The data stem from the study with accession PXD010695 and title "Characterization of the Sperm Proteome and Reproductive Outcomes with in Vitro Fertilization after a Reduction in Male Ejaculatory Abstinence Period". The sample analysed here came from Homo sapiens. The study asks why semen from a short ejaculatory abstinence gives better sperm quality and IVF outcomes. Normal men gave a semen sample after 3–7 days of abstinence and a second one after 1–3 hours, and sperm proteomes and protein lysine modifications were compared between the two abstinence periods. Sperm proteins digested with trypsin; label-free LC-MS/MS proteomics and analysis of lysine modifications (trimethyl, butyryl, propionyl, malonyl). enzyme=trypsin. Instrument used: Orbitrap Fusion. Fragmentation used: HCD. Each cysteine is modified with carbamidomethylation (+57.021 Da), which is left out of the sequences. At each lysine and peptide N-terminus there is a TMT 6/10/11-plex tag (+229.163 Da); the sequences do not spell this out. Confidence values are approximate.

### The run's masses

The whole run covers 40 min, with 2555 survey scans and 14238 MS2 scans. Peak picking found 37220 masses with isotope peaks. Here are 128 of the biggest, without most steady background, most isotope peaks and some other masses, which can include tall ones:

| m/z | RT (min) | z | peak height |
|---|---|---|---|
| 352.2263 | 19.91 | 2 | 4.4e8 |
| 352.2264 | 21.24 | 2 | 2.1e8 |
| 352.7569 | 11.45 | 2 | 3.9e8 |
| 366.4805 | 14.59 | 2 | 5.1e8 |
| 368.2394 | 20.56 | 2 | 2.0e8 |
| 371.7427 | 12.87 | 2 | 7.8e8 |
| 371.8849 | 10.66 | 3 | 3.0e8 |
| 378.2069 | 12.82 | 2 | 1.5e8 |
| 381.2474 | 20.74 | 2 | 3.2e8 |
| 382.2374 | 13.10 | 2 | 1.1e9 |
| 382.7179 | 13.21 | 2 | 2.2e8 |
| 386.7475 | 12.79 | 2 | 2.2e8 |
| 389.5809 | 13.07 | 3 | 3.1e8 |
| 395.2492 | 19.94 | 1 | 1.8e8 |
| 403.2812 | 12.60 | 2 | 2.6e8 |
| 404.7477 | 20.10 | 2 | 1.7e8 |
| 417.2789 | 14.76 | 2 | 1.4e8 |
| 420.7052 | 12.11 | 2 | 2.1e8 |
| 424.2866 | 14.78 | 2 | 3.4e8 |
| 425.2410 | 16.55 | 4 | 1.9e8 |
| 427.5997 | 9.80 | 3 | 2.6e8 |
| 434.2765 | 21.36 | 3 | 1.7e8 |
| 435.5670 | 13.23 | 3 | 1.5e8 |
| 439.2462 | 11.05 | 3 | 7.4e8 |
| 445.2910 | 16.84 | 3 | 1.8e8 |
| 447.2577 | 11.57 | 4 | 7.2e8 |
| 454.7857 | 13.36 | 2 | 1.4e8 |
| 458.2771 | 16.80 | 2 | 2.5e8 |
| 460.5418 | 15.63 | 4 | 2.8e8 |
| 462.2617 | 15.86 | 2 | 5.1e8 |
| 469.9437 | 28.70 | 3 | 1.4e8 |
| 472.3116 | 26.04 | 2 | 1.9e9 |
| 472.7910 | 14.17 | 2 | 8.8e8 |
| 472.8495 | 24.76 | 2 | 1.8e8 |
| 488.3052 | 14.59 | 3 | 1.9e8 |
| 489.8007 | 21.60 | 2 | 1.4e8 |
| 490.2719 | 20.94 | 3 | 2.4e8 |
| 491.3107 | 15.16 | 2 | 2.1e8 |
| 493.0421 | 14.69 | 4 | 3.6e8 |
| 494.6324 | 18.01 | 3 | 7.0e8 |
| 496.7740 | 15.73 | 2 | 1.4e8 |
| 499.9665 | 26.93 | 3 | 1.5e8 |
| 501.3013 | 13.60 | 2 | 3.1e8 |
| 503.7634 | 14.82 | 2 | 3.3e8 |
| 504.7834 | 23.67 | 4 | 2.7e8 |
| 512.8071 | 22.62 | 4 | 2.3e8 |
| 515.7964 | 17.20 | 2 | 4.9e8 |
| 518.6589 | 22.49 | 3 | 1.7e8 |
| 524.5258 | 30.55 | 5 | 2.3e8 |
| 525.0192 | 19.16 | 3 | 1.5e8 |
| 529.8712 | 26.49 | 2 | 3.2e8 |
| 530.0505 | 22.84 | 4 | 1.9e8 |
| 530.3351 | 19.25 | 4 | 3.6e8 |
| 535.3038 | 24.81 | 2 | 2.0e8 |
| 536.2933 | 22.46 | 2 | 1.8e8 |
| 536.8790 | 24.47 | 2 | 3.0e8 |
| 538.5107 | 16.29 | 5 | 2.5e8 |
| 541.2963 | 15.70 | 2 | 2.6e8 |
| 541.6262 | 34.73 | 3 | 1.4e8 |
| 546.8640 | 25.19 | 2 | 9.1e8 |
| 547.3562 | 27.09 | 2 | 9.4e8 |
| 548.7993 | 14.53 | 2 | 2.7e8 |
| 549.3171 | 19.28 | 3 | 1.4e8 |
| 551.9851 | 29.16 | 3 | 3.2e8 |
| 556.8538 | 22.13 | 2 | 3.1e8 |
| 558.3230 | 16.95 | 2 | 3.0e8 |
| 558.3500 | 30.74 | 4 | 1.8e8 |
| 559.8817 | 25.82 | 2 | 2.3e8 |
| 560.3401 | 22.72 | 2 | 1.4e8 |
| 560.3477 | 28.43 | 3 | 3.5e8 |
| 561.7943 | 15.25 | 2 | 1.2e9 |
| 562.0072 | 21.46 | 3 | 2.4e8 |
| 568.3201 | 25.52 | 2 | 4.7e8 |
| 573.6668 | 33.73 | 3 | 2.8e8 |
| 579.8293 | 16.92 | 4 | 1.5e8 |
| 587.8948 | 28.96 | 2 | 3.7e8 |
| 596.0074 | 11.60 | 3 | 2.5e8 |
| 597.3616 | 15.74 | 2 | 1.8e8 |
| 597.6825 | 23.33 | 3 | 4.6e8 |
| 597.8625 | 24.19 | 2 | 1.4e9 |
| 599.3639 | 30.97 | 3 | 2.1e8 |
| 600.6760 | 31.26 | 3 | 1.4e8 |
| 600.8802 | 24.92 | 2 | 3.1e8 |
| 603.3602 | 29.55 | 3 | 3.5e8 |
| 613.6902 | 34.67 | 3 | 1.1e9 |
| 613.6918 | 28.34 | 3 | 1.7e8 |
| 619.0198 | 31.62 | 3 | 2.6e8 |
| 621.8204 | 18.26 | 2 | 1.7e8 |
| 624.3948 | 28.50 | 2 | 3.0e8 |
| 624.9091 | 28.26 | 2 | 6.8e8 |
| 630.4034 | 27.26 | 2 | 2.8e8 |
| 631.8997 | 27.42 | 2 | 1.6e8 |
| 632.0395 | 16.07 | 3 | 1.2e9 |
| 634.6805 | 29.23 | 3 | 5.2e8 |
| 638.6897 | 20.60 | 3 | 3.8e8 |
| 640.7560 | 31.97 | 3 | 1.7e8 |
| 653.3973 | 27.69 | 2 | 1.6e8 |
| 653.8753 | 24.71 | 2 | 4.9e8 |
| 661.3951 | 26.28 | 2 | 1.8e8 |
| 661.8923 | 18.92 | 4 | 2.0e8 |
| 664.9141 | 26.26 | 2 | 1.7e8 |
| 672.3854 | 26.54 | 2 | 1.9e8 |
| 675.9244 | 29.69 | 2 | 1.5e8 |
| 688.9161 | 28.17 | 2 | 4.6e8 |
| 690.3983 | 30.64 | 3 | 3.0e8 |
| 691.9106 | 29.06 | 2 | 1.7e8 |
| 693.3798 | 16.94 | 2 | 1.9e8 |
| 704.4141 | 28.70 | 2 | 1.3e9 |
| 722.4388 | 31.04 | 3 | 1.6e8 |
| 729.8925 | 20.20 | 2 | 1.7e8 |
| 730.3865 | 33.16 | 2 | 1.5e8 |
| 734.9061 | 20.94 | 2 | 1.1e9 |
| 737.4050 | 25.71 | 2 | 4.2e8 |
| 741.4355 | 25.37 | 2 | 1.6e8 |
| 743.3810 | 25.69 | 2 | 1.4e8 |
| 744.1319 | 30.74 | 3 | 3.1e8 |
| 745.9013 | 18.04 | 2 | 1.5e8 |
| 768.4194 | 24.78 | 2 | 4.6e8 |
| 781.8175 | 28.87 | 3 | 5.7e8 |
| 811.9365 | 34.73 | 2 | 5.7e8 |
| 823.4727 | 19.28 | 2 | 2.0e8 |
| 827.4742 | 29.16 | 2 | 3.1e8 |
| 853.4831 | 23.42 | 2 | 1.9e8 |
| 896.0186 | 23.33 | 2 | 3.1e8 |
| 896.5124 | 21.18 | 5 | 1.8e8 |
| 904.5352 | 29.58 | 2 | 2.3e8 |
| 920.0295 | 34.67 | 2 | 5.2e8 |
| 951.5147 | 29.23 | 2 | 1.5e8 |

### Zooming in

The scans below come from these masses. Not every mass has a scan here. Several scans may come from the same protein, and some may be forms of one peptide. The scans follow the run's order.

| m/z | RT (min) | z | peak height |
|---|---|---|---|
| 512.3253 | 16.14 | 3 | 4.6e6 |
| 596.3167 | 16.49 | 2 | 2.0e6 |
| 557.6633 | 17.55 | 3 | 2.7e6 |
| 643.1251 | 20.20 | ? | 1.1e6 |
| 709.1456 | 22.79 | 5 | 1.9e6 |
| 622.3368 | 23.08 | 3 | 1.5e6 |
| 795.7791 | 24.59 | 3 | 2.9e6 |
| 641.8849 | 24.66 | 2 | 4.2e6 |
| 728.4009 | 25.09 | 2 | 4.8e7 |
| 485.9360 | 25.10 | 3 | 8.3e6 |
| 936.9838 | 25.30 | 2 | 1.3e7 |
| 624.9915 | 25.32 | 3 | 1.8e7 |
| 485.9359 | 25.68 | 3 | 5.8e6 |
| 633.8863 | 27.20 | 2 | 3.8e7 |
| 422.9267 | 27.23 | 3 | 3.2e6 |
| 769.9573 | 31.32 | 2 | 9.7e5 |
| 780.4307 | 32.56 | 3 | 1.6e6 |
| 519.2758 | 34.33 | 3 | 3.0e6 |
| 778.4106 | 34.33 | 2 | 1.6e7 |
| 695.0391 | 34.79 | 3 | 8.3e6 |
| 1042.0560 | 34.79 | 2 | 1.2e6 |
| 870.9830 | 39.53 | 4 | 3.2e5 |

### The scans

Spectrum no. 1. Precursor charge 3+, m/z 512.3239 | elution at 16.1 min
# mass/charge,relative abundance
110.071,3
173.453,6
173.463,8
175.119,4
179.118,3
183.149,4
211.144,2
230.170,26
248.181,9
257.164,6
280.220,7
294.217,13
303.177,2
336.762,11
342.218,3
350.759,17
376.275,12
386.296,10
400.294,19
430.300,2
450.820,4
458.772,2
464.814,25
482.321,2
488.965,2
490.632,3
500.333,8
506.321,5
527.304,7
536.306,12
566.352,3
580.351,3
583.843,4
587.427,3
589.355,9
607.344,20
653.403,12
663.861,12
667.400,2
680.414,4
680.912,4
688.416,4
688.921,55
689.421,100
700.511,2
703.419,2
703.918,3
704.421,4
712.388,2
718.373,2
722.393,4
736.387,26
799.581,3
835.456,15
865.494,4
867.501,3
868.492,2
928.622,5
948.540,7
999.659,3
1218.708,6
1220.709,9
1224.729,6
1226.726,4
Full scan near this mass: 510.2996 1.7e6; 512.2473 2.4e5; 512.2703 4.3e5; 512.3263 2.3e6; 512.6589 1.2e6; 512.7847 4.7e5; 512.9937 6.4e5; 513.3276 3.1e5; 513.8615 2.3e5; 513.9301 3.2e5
Peak assignments: y1 +K = 376.275 | y2 +C = 536.306 | y3 +A = 607.344 | y4 +E = 736.387 | y5 +V = 835.456 | y6 +I = 948.540 | b1 +K = 587.427 | b1^2+ = 294.217 | b2 +I = 700.511 | b2^2+ = 350.759 | b3 +V = 799.581 | b3^2+ = 400.294 | b4 +E = 928.622 | b4^2+ = 464.814 | b5 +A = 999.659 | b5^2+ = 500.333 | b6^2+ +C = 580.351 | y4-H2O = 718.373 | precursor-H2O^3+ = 506.321 | tag ion = 230.170
Matches:
  KIVEACK	99%
From: Ubiquitin-like-conjugating enzyme ATG3 (ATG3, Q9NT62)

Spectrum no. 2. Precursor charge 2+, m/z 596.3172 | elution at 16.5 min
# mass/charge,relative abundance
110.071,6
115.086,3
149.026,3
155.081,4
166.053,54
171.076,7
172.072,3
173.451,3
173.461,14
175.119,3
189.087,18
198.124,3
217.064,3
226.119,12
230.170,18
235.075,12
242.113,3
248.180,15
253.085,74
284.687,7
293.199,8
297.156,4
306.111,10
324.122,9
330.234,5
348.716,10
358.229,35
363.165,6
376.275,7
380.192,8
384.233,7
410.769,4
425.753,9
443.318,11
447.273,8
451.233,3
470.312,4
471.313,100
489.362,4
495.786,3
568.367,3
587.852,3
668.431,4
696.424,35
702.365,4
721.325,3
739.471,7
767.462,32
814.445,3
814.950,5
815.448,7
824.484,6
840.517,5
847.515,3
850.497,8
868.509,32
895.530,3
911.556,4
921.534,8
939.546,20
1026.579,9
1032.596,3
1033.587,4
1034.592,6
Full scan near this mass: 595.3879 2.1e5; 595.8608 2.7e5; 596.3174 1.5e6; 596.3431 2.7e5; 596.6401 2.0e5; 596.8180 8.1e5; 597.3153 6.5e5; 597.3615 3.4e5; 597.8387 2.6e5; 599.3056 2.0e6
Peak assignments: y1 +M(+15.99) = 166.053 | y2 +S = 253.085 | y3 +A = 324.122 | y7 = 721.325 | b1 +Q = 358.229 | b2 +I = 471.313 | b3 +P = 568.367 | b4 +Q = 696.424 | b5 +A = 767.462 | b6 +T = 868.509 | b7 +A = 939.546 | b8 +S = 1026.579 | y2-CH4SO = 189.087 | y2-H2O = 235.075 | y3-H2O = 306.111 | b6-H2O = 850.497 | b7-H2O = 921.534 | a1 = 330.234 | a2 = 443.318 | a4 = 668.431 | a5 = 739.471 | a6 = 840.517 | a7 = 911.556 | int. PQ-CO = 198.124 | int. PQ = 226.119 | int. PQA = 297.156 | tag ion = 230.170
Matches:
  QIPQATASM(+15.99)	99%
From: D-3-phosphoglycerate dehydrogenase (PHGDH, O43175)

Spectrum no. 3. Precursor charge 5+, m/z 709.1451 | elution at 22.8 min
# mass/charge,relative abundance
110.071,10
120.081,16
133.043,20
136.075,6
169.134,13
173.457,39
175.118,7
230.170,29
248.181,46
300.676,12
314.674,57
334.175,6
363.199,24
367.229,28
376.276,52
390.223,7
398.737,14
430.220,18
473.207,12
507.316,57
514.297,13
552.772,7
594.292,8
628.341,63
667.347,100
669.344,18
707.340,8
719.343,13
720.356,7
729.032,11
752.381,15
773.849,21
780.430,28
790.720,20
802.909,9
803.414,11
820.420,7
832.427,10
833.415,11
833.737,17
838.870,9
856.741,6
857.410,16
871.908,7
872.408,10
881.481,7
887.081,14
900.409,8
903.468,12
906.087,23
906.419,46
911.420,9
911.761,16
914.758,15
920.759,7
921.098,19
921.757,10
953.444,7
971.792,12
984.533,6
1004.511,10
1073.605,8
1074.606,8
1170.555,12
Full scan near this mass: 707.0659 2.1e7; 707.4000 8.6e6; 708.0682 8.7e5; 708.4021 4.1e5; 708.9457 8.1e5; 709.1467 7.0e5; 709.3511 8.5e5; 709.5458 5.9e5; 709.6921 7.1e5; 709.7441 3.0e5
Peak assignments: none made
Matches: none found

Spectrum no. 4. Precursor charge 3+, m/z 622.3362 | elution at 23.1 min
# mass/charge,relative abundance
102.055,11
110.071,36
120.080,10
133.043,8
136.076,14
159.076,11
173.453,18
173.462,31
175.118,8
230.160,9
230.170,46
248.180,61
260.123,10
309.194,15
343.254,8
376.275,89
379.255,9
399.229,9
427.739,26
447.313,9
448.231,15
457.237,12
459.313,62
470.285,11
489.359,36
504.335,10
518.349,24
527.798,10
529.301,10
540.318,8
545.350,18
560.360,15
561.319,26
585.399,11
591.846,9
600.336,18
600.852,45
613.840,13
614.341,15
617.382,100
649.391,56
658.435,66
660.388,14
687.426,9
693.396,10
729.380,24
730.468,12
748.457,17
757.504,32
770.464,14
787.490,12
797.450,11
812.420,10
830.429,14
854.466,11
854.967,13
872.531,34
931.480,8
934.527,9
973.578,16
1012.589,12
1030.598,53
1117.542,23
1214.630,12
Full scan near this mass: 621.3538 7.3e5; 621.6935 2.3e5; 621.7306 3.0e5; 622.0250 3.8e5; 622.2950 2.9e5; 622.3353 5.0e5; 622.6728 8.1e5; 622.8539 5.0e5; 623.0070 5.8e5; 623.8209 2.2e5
Peak assignments: y1 +K = 376.275 | y2 +L = 489.359 | y3 +C = 649.391 | y4 +V = 748.457 | y6 +GE = 934.527 | b3 +MPA = 529.301 | b4 +A = 600.336 | b5 +E = 729.380 | b6 +T = 830.429 | b7 +T = 931.480 | b9 +GE = 1117.542 | b6-H2O = 812.420 | int. TTG = 260.123 | Imm-E = 102.055 | Imm-C(cam) = 133.043 | tag ion = 230.170
Matches:
  MPAAETTGEVCLK	99%
From: von Willebrand factor A domain-containing protein 5A (VWA5A, O00534)

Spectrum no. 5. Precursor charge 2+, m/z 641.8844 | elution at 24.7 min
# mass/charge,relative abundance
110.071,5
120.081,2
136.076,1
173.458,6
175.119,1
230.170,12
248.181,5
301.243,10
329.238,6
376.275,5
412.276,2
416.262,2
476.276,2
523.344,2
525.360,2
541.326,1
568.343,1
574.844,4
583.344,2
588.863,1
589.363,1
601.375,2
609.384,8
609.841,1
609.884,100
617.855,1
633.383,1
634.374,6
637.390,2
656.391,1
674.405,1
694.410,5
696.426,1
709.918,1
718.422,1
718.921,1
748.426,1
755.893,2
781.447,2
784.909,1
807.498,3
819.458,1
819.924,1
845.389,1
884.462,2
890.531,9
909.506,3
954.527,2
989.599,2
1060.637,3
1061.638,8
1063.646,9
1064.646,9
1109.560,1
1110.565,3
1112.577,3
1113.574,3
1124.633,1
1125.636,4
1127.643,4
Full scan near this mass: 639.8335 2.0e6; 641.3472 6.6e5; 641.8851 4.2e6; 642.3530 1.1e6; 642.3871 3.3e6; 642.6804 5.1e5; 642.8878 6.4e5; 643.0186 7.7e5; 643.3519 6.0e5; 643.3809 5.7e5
Peak assignments: y1 +K = 376.275 | y2 +F = 523.344 | y3 +N = 637.390 | y4 +G = 694.410 | y5 +L = 807.498 | y6 +M(+15.99) = 954.527 | b1 +V = 329.238 | b2 +M(+15.99) = 476.276 | b3 +L = 589.363 | y6-CH4SO = 890.531 | b2-CH4SO = 412.276 | b3-CH4SO = 525.360 | b5-CH4SO = 696.426 | a1 = 301.243 | precursor-CH4SO^2+ = 609.884 | Imm-F = 120.081 | tag ion = 230.170
Matches:
  VM(+15.99)LGNFK	90%
From: Probable inactive serine protease 37 (PRSS37, A4D1T9)

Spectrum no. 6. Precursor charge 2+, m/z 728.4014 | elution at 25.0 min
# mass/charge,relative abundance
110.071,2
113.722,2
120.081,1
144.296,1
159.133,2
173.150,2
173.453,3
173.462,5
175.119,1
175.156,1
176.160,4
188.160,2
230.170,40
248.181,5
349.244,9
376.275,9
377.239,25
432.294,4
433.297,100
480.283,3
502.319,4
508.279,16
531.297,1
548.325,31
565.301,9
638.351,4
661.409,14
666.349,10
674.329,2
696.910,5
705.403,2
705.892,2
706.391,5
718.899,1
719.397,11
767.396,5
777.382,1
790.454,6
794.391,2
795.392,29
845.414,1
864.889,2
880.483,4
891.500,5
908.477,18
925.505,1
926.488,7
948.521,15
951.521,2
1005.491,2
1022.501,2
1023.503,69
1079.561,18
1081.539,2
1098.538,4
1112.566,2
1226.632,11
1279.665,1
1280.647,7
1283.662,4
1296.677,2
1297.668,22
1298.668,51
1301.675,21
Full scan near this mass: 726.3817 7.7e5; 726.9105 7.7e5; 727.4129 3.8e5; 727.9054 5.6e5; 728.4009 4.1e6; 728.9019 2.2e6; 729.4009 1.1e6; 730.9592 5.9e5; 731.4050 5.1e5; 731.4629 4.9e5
Peak assignments: y1 +K = 376.275 | y2 +G = 433.297 | y3 +N(+0.98) = 548.325 | y4 +L = 661.409 | y5 +E = 790.454 | y6 +T = 891.500 | y7 +G = 948.521 | y8 +M = 1079.561 | b1 +F = 377.239 | b2 +M = 508.279 | b3 +G = 565.301 | b4 +T = 666.349 | b5 +E = 795.392 | b6 +L = 908.477 | b7 +N(+0.98) = 1023.503 | y3-NH3 = 531.297 | b5-H2O = 777.382 | b7-H2O = 1005.491 | a1 = 349.244 | a2 = 480.283 | a4 = 638.351 | a5 = 767.396 | a6 = 880.483 | precursor-H2O^2+ = 719.397 | Imm-F = 120.081 | tag ion = 230.170
Matches:
  FMGTELN(+0.98)GK	99%
From: D-3-phosphoglycerate dehydrogenase (PHGDH, O43175)

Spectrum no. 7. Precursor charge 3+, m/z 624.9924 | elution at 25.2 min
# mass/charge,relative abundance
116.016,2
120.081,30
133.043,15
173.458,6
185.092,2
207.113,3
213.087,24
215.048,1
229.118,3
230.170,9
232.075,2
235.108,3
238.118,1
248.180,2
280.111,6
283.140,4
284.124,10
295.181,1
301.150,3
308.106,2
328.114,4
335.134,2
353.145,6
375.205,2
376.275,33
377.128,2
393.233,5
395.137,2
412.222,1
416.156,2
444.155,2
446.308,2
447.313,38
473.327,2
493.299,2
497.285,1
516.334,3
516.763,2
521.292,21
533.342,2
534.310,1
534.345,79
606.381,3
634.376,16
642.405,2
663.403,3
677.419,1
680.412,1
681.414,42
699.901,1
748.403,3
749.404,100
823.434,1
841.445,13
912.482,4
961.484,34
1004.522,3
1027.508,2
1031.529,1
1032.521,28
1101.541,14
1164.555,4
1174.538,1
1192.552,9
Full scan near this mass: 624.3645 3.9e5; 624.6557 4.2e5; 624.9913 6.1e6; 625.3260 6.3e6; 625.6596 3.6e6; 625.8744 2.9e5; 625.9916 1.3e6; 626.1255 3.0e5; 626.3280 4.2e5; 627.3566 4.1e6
Peak assignments: y1 +K = 376.275 | y2 +A = 447.313 | y3 +S = 534.345 | y4 +F = 681.414 | y5 +C = 841.445 | y6 +A = 912.482 | y7 +D = 1027.508 | b1 +Y = 393.233 | b2 +Q = 521.292 | b3 +I = 634.376 | b4 +D = 749.404 | b6 +PD = 961.484 | b7 +A = 1032.521 | b8 +C = 1192.552 | y3-H2O = 516.334 | y4-H2O = 663.403 | y5-H2O = 823.434 | y5-H2O^2+ = 412.222 | b8-H2O = 1174.538 | a2 = 493.299 | a3 = 606.381 | a7 = 1004.522 | a8 = 1164.555 | int. DP-CO = 185.092 | int. FS-CO = 207.113 | int. DP = 213.087 | int. ID = 229.118 | int. AC = 232.075 | int. FS = 235.108 | int. CF-CO = 280.111 | int. PDA = 284.124 | int. CF = 308.106 | int. DPD = 328.114 | int. CFS-H2O = 377.128 | int. CFS = 395.137 | int. PDAC = 444.155 | Imm-F = 120.081 | Imm-C(cam) = 133.043 | tag ion = 230.170
Matches:
  YQIDPDACFSAK	99%
From: Non-selective voltage-gated ion channel VDAC1 (VDAC1, P21796)

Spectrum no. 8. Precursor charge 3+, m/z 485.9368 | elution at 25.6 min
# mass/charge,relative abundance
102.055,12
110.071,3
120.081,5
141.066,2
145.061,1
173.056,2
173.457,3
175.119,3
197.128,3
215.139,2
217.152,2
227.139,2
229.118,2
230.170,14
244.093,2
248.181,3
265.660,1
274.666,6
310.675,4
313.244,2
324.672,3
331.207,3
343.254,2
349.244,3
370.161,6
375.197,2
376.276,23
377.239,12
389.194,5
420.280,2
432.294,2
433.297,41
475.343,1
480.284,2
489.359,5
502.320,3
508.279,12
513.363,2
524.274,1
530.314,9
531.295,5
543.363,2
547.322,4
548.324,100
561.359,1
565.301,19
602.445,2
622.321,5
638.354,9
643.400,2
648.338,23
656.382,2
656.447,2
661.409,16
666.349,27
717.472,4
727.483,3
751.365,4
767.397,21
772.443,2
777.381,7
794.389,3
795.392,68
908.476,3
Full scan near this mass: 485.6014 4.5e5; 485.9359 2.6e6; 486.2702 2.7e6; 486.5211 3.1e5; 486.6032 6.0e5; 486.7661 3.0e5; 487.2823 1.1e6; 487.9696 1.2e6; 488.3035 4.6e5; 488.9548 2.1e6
The same neutral mass as scan 6, at another charge. Recurring here: scan 6's b3, b4, b5, b6, y1, y2, y3 and y4.
Peak assignments: y1 +K = 376.276 | y2 +G = 433.297 | y2^2+ = 217.152 | y3 +N(+0.98) = 548.324 | y3^2+ = 274.666 | y4 +L = 661.409 | y4^2+ = 331.207 | b1 +F = 377.239 | b2 +M = 508.279 | b3 +G = 565.301 | b4 +T = 666.349 | b5 +E = 795.392 | b6 +L = 908.476 | y3-H2O = 530.314 | y3-NH3 = 531.295 | y4-H2O = 643.400 | y5-H2O = 772.443 | b4-H2O = 648.338 | b5-H2O = 777.381 | a1 = 349.244 | a2 = 480.284 | a4 = 638.354 | a5 = 767.397 | int. N(+0.98)G-CO = 145.061 | int. N(+0.98)G = 173.056 | int. LN(+0.98) = 229.118 | Imm-E = 102.055 | Imm-F = 120.081 | tag ion = 230.170
Matches:
  FMGTELN(+0.98)GK	99%
From: D-3-phosphoglycerate dehydrogenase (PHGDH, O43175)

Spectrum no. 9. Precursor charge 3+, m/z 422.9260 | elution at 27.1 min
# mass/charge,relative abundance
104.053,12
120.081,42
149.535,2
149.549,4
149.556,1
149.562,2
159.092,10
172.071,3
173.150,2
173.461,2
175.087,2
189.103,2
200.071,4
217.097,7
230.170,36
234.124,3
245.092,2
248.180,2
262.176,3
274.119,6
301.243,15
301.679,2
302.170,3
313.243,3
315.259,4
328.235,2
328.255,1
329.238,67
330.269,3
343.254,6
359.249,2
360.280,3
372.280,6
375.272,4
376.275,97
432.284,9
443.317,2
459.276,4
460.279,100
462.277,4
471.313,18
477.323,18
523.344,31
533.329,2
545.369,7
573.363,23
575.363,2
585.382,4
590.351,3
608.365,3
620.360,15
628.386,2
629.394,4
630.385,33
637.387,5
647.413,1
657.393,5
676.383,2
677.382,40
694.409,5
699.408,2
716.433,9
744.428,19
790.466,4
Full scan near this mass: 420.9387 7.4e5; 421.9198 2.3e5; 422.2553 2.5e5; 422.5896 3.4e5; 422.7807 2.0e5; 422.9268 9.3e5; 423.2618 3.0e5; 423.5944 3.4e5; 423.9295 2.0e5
Compared with scan 5, the neutral mass is about 16.00 Da lighter. The peaks in common include that scan's b1, y1, y2, y3 and y4. Shifted by that mass: that scan's b2 to 460.279, b3 to 573.363.
Peak assignments: y1 +K = 376.275 | y2 +F = 523.344 | y2^2+ = 262.176 | y3 +N = 637.387 | y4 +G = 694.409 | b1 +V = 329.238 | b2 +M = 460.279 | b3 +L = 573.363 | b4 +G = 630.385 | b5 +N = 744.428 | y1-NH3 = 359.249 | y3-NH3 = 620.360 | y4-NH3 = 677.382 | y5-NH3 = 790.466 | a1 = 301.243 | a2 = 432.284 | a3 = 545.369 | a5 = 716.433 | int. GN = 172.071 | Imm-M = 104.053 | Imm-F = 120.081 | tag ion = 230.170
Matches:
  VMLGNFK	99%
From: Probable inactive serine protease 37 (PRSS37, A4D1T9)

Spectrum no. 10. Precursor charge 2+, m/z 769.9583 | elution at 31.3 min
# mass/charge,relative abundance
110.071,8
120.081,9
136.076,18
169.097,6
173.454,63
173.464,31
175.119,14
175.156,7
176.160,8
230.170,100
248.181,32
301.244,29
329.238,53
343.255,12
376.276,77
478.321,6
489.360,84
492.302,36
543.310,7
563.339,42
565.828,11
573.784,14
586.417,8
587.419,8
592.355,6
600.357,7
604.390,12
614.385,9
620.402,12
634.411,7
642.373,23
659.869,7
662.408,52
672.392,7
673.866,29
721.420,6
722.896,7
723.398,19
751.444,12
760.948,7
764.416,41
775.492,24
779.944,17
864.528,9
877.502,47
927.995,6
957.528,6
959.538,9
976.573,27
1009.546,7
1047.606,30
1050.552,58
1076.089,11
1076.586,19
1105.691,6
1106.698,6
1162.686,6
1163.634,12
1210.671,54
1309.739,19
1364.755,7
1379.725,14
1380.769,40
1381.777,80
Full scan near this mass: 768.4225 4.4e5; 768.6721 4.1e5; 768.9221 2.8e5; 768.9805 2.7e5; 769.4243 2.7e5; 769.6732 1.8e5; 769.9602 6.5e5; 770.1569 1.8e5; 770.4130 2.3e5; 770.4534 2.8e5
Peak assignments: y1 +K = 376.276 | y2 +L = 489.360 | y3 +D = 604.390 | y4 +C = 764.416 | y5 +I = 877.502 | y6 +V = 976.573 | y7 +A = 1047.606 | y8 +Y = 1210.671 | b1 +V = 329.238 | b2 +Y = 492.302 | b3 +A = 563.339 | b4 +V = 662.408 | b5 +I = 775.492 | b7 +CD = 1050.552 | b8 +L = 1163.634 | y6-NH3 = 959.538 | a1 = 301.244 | a4 = 634.411 | precursor-H2O^2+ = 760.948 | Imm-Y = 136.076 | tag ion = 230.170
Matches:
  VYAVICDLK	99%
From: E3 ubiquitin-protein ligase UBR1 (UBR1, Q8IWV7)

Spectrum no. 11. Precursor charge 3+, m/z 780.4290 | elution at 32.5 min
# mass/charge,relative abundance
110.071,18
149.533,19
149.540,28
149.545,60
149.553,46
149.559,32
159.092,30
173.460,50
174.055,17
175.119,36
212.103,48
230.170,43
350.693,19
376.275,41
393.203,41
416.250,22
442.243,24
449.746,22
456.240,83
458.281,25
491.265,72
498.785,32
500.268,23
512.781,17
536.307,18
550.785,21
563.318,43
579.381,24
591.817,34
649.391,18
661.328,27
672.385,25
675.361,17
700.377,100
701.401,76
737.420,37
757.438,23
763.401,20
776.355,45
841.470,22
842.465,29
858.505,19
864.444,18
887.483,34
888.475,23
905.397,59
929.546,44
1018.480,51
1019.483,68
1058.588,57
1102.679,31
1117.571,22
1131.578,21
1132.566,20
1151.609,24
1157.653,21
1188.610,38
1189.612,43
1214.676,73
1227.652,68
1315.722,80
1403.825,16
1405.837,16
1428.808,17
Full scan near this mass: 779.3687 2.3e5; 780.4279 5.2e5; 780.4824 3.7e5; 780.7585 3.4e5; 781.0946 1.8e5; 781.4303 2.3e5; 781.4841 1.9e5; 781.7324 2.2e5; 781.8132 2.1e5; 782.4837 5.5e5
Peak assignments: y1 +R = 175.119 | y7 = 858.505 | y8 +A = 929.546 | y9 +E = 1058.588 | y10 +V = 1157.653 | y11 +G = 1214.676 | y12 +T = 1315.722 | y13 +I = 1428.808 | b1 +W = 416.250 | b2 +F = 563.318 | b3 +H = 700.377 | b3^2+ = 350.693 | b5^2+ +PN = 456.240 | b6^2+ +I = 512.781 | b8^2+ +TG = 591.817 | a3 = 672.385 | Imm-H = 110.071 | Imm-W = 159.092 | tag ion = 230.170
Matches:
  WFHPNITGVEAENLLLTR	99%
From: Tyrosine-protein phosphatase non-receptor type 11 (PTPN11, Q06124)

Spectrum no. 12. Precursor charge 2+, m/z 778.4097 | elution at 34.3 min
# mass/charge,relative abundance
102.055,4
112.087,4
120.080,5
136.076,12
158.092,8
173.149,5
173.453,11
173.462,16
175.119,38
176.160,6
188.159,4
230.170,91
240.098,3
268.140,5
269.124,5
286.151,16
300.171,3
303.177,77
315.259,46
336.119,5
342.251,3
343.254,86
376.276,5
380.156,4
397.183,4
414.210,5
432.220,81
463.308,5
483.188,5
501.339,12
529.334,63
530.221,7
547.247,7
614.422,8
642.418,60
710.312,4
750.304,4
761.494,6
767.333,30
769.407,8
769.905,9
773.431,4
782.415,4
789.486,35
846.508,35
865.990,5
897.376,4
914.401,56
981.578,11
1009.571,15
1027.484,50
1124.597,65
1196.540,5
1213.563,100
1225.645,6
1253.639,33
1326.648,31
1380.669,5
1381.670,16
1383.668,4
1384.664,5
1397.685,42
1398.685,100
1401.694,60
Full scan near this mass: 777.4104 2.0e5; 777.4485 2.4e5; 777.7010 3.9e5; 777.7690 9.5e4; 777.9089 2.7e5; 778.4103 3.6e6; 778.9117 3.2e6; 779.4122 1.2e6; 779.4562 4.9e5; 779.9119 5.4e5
Peak assignments: y1 +R = 175.119 | y2 +Q = 303.177 | y3 +E = 432.220 | y4 +D = 547.247 | y5 +Y = 710.312 | y6 +G = 767.333 | y7 +F = 914.401 | y8 +L = 1027.484 | y9 +W = 1213.563 | b1 +L = 343.254 | b2 +W = 529.334 | b3 +L = 642.418 | b4 +F = 789.486 | b5 +G = 846.508 | b6 +Y = 1009.571 | b7 +D = 1124.597 | b8 +E = 1253.639 | y1-NH3 = 158.092 | y2-NH3 = 286.151 | y3-H2O = 414.210 | y4-NH3 = 530.221 | y6-NH3 = 750.304 | y7-NH3 = 897.376 | y9-NH3 = 1196.540 | a1 = 315.259 | a2 = 501.339 | a3 = 614.422 | a4 = 761.494 | a6 = 981.578 | a8 = 1225.645 | precursor-H2O^2+ = 769.407 | int. WL = 300.171 | int. GYD = 336.119 | int. FGYD = 483.188 | Imm-E = 102.055 | Imm-R-NH3 = 112.087 | Imm-F = 120.080 | Imm-Y = 136.076 | tag ion = 230.170 | precursor-H2O^2+ M+1 = 769.905
Matches:
  LWLFGYDEQR	99%
From: Ubiquitin-like-conjugating enzyme ATG3 (ATG3, Q9NT62)

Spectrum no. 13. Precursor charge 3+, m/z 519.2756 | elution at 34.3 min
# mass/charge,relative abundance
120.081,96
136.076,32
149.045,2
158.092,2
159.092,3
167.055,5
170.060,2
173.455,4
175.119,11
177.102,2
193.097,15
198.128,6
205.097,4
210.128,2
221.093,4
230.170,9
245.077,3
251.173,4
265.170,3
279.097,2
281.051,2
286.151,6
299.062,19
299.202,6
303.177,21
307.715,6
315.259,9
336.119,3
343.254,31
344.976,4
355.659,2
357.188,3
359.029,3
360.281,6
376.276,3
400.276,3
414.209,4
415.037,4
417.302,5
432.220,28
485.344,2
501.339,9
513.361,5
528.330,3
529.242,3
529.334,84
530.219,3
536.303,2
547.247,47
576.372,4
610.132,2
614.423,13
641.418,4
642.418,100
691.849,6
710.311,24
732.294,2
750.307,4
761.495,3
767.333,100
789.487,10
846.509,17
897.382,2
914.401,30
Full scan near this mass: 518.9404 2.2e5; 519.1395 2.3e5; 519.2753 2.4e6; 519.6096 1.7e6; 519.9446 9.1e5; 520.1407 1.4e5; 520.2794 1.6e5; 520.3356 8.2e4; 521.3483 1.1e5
Same neutral mass as scan 12, at another charge and at about the same time. The peaks in common include that scan's b5, y1, y2, y3, y4, y5, y6 and y7.
Peak assignments: y1 +R = 175.119 | y2 +Q = 303.177 | y3 +E = 432.220 | y4 +D = 547.247 | y5 +Y = 710.311 | y5^2+ = 355.659 | y6 +G = 767.333 | y7 +F = 914.401 | b1 +L = 343.254 | b2 +W = 529.334 | b3 +L = 642.418 | b4 +F = 789.487 | b5 +G = 846.509 | y1-NH3 = 158.092 | y2-NH3 = 286.151 | y3-H2O = 414.209 | y4-H2O = 529.242 | y4-NH3 = 530.219 | y6-NH3 = 750.307 | y7-NH3 = 897.382 | a1 = 315.259 | a2 = 501.339 | a3 = 614.423 | a4 = 761.495 | int. FG-CO = 177.102 | int. GY-CO = 193.097 | int. FG = 205.097 | int. GY = 221.093 | int. DE = 245.077 | int. YD = 279.097 | int. GYD = 336.119 | Imm-F = 120.081 | Imm-Y = 136.076 | Imm-W = 159.092 | tag ion = 230.170
Matches:
  LWLFGYDEQR	99%
From: Ubiquitin-like-conjugating enzyme ATG3 (ATG3, Q9NT62)

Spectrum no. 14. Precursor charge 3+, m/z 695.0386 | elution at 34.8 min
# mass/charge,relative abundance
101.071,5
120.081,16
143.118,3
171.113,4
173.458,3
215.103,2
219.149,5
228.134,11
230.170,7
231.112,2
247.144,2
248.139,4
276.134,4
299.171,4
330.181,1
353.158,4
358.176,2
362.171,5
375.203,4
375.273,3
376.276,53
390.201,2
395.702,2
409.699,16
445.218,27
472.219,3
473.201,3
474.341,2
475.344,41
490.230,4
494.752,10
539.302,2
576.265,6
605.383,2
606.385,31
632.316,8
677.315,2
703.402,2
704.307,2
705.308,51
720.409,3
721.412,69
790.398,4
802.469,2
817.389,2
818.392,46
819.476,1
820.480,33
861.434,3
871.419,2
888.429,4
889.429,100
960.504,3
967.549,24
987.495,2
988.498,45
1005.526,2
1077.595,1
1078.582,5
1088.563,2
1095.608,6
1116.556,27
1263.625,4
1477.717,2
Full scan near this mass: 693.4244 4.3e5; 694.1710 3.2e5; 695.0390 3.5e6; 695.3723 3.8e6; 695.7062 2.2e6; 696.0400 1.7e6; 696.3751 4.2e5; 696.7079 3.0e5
Peak assignments: y1 +K = 376.276 | y2 +V = 475.344 | y3 +M = 606.385 | y4 +D = 721.412 | y5 +V = 820.480 | y6 +F = 967.549 | y7 +Q = 1095.608 | b1 +C = 390.201 | b3 +GE = 576.265 | b4 +E = 705.308 | b5 +I = 818.392 | b6 +A = 889.429 | b7 +V = 988.498 | b8 +Q = 1116.556 | b9 +F = 1263.625 | b11 +VD = 1477.717 | y4-H2O = 703.402 | y5-H2O = 802.469 | y7-H2O = 1077.595 | y7-NH3 = 1078.582 | y7-H2O^2+ = 539.302 | b6-H2O = 871.419 | a4 = 677.315 | a5 = 790.398 | a6 = 861.434 | a7 = 960.504 | a8 = 1088.563 | int. AV-CO = 143.118 | int. AV = 171.113 | int. VD = 215.103 | int. FV-CO = 219.149 | int. VQ = 228.134 | int. FV = 247.144 | int. QF-CO = 248.139 | int. QF = 276.134 | int. AVQ = 299.171 | int. FVD = 362.171 | int. VQF = 375.203 | int. QFVD = 490.230 | Imm-Q = 101.071 | Imm-F = 120.081 | tag ion = 230.170
Matches:
  CGEEIAVQFVDMVK	99%
From: D-3-phosphoglycerate dehydrogenase (PHGDH, O43175)

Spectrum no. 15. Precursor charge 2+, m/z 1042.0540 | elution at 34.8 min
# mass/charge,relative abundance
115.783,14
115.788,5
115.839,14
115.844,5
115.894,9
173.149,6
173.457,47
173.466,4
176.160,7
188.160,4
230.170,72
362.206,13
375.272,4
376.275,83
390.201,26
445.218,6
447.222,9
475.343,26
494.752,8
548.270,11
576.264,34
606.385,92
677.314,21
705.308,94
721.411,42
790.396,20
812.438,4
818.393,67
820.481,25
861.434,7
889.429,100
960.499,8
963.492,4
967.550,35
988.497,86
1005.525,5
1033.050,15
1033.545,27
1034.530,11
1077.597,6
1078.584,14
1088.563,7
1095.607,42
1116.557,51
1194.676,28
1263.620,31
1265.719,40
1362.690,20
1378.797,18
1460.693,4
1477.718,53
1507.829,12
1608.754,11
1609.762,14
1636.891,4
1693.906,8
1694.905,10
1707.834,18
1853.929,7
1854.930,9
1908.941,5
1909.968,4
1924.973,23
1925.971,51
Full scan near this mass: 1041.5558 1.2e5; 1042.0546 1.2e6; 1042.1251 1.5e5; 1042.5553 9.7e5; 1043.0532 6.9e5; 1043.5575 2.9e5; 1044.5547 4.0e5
Same neutral mass as scan 14, in a different charge state and at about the same time. Shared peaks include scan 14's b11, y1, y2, y3, y4, y5, y6 and y7.
Peak assignments: y1 +K = 376.275 | y2 +V = 475.343 | y3 +M = 606.385 | y4 +D = 721.411 | y5 +V = 820.481 | y6 +F = 967.550 | y7 +Q = 1095.607 | y8 +V = 1194.676 | y9 +A = 1265.719 | y10 +I = 1378.797 | y11 +E = 1507.829 | y12 +E = 1636.891 | y13 +G = 1693.906 | b1 +C = 390.201 | b2 +G = 447.222 | b3 +E = 576.264 | b4 +E = 705.308 | b5 +I = 818.393 | b6 +A = 889.429 | b7 +V = 988.497 | b8 +Q = 1116.557 | b9 +F = 1263.620 | b10 +V = 1362.690 | b11 +D = 1477.718 | b12 +M = 1608.754 | b13 +V = 1707.834 | y7-H2O = 1077.597 | y7-NH3 = 1078.584 | b11-NH3 = 1460.693 | a1 = 362.206 | a3 = 548.270 | a4 = 677.314 | a5 = 790.396 | a6 = 861.434 | a7 = 960.499 | a8 = 1088.563 | precursor-H2O^2+ = 1033.050 | precursor-NH3^2+ = 1033.545 | tag ion = 230.170 | b12 M+1 = 1609.762 | y13 M+1 = 1694.905
Matches:
  CGEEIAVQFVDMVK	99%
From: D-3-phosphoglycerate dehydrogenase (PHGDH, O43175)

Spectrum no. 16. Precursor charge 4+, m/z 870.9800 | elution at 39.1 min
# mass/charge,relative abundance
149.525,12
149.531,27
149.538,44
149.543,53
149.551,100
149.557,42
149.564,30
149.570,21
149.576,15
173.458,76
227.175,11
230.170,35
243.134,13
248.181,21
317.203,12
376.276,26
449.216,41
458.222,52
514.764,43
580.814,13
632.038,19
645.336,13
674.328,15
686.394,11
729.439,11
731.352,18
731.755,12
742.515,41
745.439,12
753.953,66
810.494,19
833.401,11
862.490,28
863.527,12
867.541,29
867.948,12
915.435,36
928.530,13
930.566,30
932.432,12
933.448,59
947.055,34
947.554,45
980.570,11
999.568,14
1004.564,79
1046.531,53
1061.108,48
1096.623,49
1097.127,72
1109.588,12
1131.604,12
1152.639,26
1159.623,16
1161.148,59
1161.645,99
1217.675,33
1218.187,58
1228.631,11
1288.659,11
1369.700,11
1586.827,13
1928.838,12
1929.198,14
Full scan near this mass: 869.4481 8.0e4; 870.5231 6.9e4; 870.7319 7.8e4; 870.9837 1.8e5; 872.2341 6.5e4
Peak assignments: none made
Matches: no confident match

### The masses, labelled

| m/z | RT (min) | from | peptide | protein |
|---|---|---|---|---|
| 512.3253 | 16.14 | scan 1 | KIVEACK | ATG3 |
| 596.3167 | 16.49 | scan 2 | QIPQATASM(+15.99) | PHGDH |
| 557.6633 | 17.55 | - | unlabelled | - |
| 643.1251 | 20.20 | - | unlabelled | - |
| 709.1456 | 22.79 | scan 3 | unlabelled | - |
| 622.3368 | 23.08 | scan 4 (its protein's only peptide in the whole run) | MPAAETTGEVCLK | VWA5A (rests on one peptide) |
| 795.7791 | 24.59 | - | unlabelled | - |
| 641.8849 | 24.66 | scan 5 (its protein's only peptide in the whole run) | VM(+15.99)LGNFK | PRSS37 (rests on one peptide) |
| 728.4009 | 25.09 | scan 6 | FMGTELN(+0.98)GK | PHGDH |
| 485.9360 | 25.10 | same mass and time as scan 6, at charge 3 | FMGTELN(+0.98)GK | PHGDH |
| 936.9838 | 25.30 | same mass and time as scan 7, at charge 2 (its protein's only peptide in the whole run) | YQIDPDACFSAK | VDAC1 (rests on one peptide) |
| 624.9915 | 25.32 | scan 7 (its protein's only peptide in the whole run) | YQIDPDACFSAK | VDAC1 (rests on one peptide) |
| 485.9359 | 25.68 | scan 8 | FMGTELN(+0.98)GK | PHGDH |
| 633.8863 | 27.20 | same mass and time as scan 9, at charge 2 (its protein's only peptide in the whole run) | VMLGNFK | PRSS37 (rests on one peptide) |
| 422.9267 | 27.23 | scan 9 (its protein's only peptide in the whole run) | VMLGNFK | PRSS37 (rests on one peptide) |
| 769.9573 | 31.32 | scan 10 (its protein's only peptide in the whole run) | VYAVICDLK | UBR1 (rests on one peptide) |
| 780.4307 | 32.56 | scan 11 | WFHPNITGVEAENLLLTR | PTPN11 |
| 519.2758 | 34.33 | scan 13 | LWLFGYDEQR | ATG3 |
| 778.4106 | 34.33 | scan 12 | LWLFGYDEQR | ATG3 |
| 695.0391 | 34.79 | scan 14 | CGEEIAVQFVDMVK | PHGDH |
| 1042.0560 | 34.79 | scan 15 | CGEEIAVQFVDMVK | PHGDH |
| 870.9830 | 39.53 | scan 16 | unlabelled | - |

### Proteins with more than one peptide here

- Scans 1, 12 and 13: 2 peptides of Ubiquitin-like-conjugating enzyme ATG3 (ATG3, Q9NT62). These scans cover residues 177-183 and 215-224 of its 314 residues.
- Scans 2, 6, 8, 14 and 15: 3 peptides of D-3-phosphoglycerate dehydrogenase (PHGDH, O43175). These scans cover residues 120-128, 138-146 and 295-308 of its 533 residues.